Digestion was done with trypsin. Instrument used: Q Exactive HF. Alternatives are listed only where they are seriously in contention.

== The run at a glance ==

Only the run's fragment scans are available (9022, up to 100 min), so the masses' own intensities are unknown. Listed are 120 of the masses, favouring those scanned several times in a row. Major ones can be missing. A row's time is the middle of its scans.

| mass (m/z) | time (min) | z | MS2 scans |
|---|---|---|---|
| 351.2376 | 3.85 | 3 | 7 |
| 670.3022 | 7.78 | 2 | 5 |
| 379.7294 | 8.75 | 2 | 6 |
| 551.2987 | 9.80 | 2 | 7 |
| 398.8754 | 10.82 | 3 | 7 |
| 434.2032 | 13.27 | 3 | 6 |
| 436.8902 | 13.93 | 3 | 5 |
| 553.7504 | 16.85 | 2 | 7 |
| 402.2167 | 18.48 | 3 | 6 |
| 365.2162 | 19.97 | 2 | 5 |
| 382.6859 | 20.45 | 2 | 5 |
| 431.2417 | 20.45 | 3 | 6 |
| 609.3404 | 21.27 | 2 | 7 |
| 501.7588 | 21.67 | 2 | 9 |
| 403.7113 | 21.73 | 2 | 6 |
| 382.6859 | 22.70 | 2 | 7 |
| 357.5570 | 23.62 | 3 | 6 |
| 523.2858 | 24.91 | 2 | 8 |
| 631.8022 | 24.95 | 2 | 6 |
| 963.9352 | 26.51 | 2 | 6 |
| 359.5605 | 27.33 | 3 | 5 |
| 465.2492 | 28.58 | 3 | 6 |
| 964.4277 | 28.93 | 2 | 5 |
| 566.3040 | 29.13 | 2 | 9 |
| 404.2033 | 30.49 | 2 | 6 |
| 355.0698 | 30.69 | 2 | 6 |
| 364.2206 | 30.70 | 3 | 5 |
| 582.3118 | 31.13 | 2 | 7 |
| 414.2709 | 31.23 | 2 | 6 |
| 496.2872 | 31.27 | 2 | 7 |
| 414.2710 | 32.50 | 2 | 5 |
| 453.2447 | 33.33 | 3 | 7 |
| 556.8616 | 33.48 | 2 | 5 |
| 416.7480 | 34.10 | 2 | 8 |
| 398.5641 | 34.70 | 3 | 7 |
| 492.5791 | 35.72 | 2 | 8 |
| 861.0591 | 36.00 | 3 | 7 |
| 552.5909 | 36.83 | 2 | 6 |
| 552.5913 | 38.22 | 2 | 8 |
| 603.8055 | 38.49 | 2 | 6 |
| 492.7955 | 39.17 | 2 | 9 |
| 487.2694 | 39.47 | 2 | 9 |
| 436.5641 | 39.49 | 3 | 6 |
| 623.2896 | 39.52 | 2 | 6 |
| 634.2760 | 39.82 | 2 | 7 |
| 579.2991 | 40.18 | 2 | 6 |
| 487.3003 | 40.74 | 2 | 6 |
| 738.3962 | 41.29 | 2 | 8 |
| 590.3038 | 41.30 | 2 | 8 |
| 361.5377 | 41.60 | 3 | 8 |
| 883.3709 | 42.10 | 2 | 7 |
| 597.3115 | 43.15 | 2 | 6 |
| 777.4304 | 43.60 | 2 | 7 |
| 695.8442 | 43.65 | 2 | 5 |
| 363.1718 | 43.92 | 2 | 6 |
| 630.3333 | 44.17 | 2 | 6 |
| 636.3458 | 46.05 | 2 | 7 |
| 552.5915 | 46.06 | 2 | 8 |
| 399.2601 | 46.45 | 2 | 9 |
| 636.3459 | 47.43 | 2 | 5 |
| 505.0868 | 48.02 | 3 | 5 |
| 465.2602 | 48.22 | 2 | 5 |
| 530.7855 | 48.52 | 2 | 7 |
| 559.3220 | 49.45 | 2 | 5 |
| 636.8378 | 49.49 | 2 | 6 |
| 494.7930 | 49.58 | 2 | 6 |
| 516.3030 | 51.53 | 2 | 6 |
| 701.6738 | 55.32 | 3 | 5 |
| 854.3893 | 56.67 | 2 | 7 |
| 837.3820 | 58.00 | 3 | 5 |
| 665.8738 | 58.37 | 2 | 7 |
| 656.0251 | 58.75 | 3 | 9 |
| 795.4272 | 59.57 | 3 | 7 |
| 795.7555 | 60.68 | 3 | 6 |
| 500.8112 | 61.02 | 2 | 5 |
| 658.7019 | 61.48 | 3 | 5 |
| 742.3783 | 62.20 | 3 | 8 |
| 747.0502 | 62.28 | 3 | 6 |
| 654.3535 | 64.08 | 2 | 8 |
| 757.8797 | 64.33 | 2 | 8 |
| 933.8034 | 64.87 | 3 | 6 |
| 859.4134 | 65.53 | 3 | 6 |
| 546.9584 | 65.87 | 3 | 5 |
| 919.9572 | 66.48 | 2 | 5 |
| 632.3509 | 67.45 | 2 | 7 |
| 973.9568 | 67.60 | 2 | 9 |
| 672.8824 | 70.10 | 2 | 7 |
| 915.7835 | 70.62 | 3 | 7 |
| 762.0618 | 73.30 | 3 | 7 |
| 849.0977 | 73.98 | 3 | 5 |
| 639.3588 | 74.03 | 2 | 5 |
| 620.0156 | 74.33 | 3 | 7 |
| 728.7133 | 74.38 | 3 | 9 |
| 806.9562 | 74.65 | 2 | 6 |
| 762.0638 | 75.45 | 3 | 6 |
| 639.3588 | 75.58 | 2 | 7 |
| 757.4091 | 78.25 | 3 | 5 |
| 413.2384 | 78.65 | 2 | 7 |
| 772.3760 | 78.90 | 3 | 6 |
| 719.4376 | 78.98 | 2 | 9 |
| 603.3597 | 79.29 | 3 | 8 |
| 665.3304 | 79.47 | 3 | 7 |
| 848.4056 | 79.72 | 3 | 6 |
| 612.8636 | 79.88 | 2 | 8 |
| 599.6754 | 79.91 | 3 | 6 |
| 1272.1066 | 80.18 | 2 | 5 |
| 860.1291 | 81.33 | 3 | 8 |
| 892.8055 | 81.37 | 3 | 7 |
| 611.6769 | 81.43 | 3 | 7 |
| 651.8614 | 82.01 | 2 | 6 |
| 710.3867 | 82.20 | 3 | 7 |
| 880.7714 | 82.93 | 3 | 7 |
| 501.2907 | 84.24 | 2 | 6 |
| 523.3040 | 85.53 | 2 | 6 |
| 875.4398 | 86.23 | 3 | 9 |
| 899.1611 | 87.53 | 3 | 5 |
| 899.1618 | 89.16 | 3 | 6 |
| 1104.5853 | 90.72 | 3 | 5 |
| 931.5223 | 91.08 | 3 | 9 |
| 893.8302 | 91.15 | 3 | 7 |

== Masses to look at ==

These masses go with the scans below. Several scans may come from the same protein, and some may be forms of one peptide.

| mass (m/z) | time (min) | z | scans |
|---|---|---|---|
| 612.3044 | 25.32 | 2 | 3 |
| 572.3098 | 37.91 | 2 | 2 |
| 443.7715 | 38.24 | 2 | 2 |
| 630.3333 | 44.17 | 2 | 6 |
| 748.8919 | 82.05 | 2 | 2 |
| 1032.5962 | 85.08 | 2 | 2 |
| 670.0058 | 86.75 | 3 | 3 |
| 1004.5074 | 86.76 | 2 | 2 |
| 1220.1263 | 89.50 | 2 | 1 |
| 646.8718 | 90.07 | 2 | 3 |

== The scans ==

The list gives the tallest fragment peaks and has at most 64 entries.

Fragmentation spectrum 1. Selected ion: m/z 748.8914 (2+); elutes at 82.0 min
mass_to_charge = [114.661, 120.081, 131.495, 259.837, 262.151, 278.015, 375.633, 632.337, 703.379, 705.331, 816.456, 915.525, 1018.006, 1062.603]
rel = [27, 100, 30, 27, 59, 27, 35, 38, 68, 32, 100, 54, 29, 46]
Interpreted peaks:
* 120.081 = immonium F
* 262.151 = y2
* 632.337 = y6
* 703.379 = y7
* 816.456 = y8
* 915.525 = y9
* 1062.603 = y10
Rank 1: TGFEFVLAGVVDSR - 90%

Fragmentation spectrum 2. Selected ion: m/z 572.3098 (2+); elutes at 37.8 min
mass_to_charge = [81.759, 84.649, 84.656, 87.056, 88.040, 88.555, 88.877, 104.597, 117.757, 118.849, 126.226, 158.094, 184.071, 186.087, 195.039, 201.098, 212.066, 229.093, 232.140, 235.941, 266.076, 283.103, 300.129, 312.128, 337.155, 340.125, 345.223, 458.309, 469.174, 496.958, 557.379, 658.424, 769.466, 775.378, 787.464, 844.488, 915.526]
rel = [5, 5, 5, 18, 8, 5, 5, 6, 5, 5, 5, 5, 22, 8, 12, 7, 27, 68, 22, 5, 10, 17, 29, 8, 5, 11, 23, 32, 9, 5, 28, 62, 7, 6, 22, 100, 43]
Interpreted peaks:
* 87.056 = a1
* 158.094 = y1-NH3
* 186.087 = int(NA)
* 201.098 = a2
* 212.066 = b2-NH3
* 229.093 = b2
* 232.140 = y2
* 283.103 = b3-NH3
* 300.129 = b3
* 340.125 = b4-NH3
* 345.223 = y3
* 458.309 = y4
* 469.174 = b5-NH3
* 557.379 = y5
* 658.424 = y6
* 787.464 = y7
* 844.488 = y8
* 915.526 = y9
Rank 1: NNAGETVLLGR - 99%

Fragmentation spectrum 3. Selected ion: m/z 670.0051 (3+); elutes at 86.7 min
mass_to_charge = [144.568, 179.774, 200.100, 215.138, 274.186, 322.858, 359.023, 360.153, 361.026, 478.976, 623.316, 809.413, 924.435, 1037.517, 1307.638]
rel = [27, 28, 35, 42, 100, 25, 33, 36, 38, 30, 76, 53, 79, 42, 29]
Interpreted peaks:
* 200.100 = int(AQ)
* 215.138 = a2
* 274.186 = y2
* 360.153 = int(PDF)
* 623.316 = y5
* 809.413 = y7
* 924.435 = y8
* 1037.517 = y9
* 1307.638 = y12
Rank 1: IEPDFVAAQLDSVFSDVR - 90%

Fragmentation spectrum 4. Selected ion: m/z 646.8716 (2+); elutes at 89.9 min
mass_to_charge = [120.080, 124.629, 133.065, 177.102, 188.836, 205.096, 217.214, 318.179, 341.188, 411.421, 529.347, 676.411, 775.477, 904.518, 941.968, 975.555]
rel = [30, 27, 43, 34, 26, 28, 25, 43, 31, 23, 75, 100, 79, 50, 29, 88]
Interpreted peaks:
* 120.080 = immonium F
* 177.102 = a2
* 205.096 = b2
* 318.179 = b3
* 529.347 = y5
* 676.411 = y6
* 775.477 = y7
* 904.518 = y8
* 975.555 = y9
Rank 1: GFLAEVFGILAR - 99%

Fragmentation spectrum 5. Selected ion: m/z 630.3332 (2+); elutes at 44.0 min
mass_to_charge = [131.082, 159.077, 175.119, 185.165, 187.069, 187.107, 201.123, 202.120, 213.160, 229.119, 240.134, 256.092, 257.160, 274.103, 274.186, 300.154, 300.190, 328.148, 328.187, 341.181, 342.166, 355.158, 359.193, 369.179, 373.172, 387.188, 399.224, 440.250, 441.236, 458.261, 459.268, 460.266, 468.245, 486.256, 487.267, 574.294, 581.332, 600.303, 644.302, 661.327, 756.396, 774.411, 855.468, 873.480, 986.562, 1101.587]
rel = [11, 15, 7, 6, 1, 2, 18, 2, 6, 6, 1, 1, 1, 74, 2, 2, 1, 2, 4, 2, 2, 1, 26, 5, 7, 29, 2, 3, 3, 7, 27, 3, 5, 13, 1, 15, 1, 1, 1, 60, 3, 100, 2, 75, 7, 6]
Interpreted peaks:
* 131.082 = a2
* 159.077 = b2
* 175.119 = y1
* 185.165 = int(IV-CO)
* 201.123 = int(LS)
* 213.160 = int(IV)
* 229.119 = int(DI)
* 256.092 = b3-H2O
* 257.160 = y2-NH3
* 274.103 = b3
* 274.186 = y2
* 300.154 = int(ADI)
* 300.190 = int(VLS)
* 328.187 = int(DIV)
* 359.193 = a4
* 369.179 = b4-H2O
* 387.188 = b4
* 399.224 = int(ADIV)
* 458.261 = a5
* 459.268 = y4
* 468.245 = b5-H2O
* 486.256 = b5
* 574.294 = y5
* 581.332 = b6-H2O
* 644.302 = y6-NH3
* 661.327 = y6
* 756.396 = y7-H2O
* 774.411 = y7
* 855.468 = y8-H2O
* 873.480 = y8
* 986.562 = y9
* 1101.587 = y10
Rank 1: SADIVLSDANVR - 99%

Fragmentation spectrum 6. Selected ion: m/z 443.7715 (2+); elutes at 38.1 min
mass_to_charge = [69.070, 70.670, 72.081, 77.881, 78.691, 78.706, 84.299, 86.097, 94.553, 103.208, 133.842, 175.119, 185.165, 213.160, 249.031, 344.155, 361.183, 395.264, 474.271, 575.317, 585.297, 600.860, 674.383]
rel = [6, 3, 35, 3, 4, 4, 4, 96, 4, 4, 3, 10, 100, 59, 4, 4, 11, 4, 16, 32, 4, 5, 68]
Interpreted peaks:
* 72.081 = immonium V
* 86.097 = immonium L/I
* 175.119 = y1
* 185.165 = a2
* 213.160 = b2
* 344.155 = y3-NH3
* 361.183 = y3
* 395.264 = b4-H2O
* 474.271 = y4
* 575.317 = y5
* 674.383 = y6
Rank 1: IVVTLGER - 90%

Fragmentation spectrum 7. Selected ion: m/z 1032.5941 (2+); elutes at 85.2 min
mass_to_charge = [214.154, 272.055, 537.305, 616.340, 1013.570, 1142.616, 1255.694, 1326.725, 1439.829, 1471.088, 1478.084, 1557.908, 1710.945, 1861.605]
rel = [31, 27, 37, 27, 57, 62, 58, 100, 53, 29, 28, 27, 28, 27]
Interpreted peaks:
* 214.154 = a2
* 537.305 = b5-NH3
* 616.340 = y6
* 1013.570 = y10
* 1142.616 = y11
* 1255.694 = y12
* 1326.725 = y13
* 1439.829 = y14
Rank 1: QLIQAALALEGVQLGAALER - 90%

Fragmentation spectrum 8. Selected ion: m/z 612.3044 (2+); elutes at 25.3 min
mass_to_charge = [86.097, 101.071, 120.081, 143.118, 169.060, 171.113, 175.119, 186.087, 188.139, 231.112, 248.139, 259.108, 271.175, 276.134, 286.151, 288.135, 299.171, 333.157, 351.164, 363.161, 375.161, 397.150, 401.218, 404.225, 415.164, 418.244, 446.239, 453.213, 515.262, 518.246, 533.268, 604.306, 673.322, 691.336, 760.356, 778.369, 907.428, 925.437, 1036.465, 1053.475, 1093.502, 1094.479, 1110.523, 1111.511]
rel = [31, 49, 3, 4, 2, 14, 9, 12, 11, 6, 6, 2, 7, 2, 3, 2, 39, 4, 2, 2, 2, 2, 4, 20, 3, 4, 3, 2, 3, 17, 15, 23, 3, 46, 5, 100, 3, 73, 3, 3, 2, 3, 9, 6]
Interpreted peaks:
* 86.097 = immonium L/I
* 101.071 = immonium Q
* 120.081 = immonium F
* 143.118 = a2
* 171.113 = b2
* 175.119 = y1
* 186.087 = int(GQ)
* 248.139 = int(QF-CO)
* 271.175 = a3
* 276.134 = int(QF)
* 286.151 = y2-NH3
* 299.171 = b3
* 333.157 = int(GQF)
* 404.225 = y3
* 418.244 = a4
* 446.239 = b4
* 515.262 = b5-H2O
* 518.246 = y9-H2O²⁺
* 533.268 = b5
* 604.306 = y5
* 673.322 = b7-H2O
* 691.336 = b7
* 760.356 = y7-H2O
* 778.369 = y7
* 907.428 = y8-H2O
* 925.437 = y8
* 1036.465 = y9-NH3
* 1093.502 = y10-NH3
* 1110.523 = y10
Rank 1: LGQFSSAETQR - 99%

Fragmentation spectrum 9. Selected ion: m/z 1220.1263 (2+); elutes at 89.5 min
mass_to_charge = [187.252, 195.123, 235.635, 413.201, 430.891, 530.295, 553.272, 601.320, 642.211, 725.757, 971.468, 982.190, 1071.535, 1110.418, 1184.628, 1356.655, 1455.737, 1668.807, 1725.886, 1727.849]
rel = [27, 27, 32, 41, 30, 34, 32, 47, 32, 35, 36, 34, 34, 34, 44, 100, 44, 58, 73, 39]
Interpreted peaks:
* 413.201 = b4-H2O
* 530.295 = b5
* 553.272 = y4
* 601.320 = b6
* 1071.535 = y10
* 1184.628 = y11
* 1356.655 = y13
* 1455.737 = y14
* 1668.807 = y17
* 1725.886 = y18
Rank 1: DTTLVALGGGVVGDLTGFAAASYQR - 90%

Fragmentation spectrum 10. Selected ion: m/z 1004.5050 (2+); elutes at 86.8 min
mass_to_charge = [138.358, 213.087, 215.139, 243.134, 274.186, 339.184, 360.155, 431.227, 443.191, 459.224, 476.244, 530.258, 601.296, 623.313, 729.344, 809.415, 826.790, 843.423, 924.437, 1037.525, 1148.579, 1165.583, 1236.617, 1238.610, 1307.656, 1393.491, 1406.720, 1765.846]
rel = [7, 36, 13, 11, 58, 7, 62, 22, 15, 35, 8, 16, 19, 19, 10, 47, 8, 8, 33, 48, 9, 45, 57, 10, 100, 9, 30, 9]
The same neutral mass as scan 3, at another charge and at about the same time. Shared peaks include scan 3's y2, y5, y7, y8, y9 and y12.
Interpreted peaks:
* 213.087 = int(PD)
* 215.139 = a2
* 243.134 = b2
* 274.186 = y2
* 360.155 = int(PDF)
* 459.224 = y4-NH3
* 476.244 = y4
* 530.258 = int(PDFVA)
* 601.296 = int(PDFVAA)
* 623.313 = y5
* 809.415 = y7
* 843.423 = b8
* 924.437 = y8
* 1037.525 = y9
* 1165.583 = y10
* 1236.617 = y11
* 1307.656 = y12
* 1406.720 = y13
Rank 1: IEPDFVAAQLDSVFSDVR - 99%

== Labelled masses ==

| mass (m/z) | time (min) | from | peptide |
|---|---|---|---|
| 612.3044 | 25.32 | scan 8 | LGQFSSAETQR |
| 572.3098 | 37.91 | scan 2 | NNAGETVLLGR |
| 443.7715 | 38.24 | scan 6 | IVVTLGER |
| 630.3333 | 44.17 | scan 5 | SADIVLSDANVR |
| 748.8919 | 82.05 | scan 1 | TGFEFVLAGVVDSR |
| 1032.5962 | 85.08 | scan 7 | QLIQAALALEGVQLGAALER |
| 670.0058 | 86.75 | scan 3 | IEPDFVAAQLDSVFSDVR |
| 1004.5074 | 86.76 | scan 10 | IEPDFVAAQLDSVFSDVR |
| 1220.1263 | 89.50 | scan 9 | DTTLVALGGGVVGDLTGFAAASYQR |
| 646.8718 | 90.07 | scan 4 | GFLAEVFGILAR |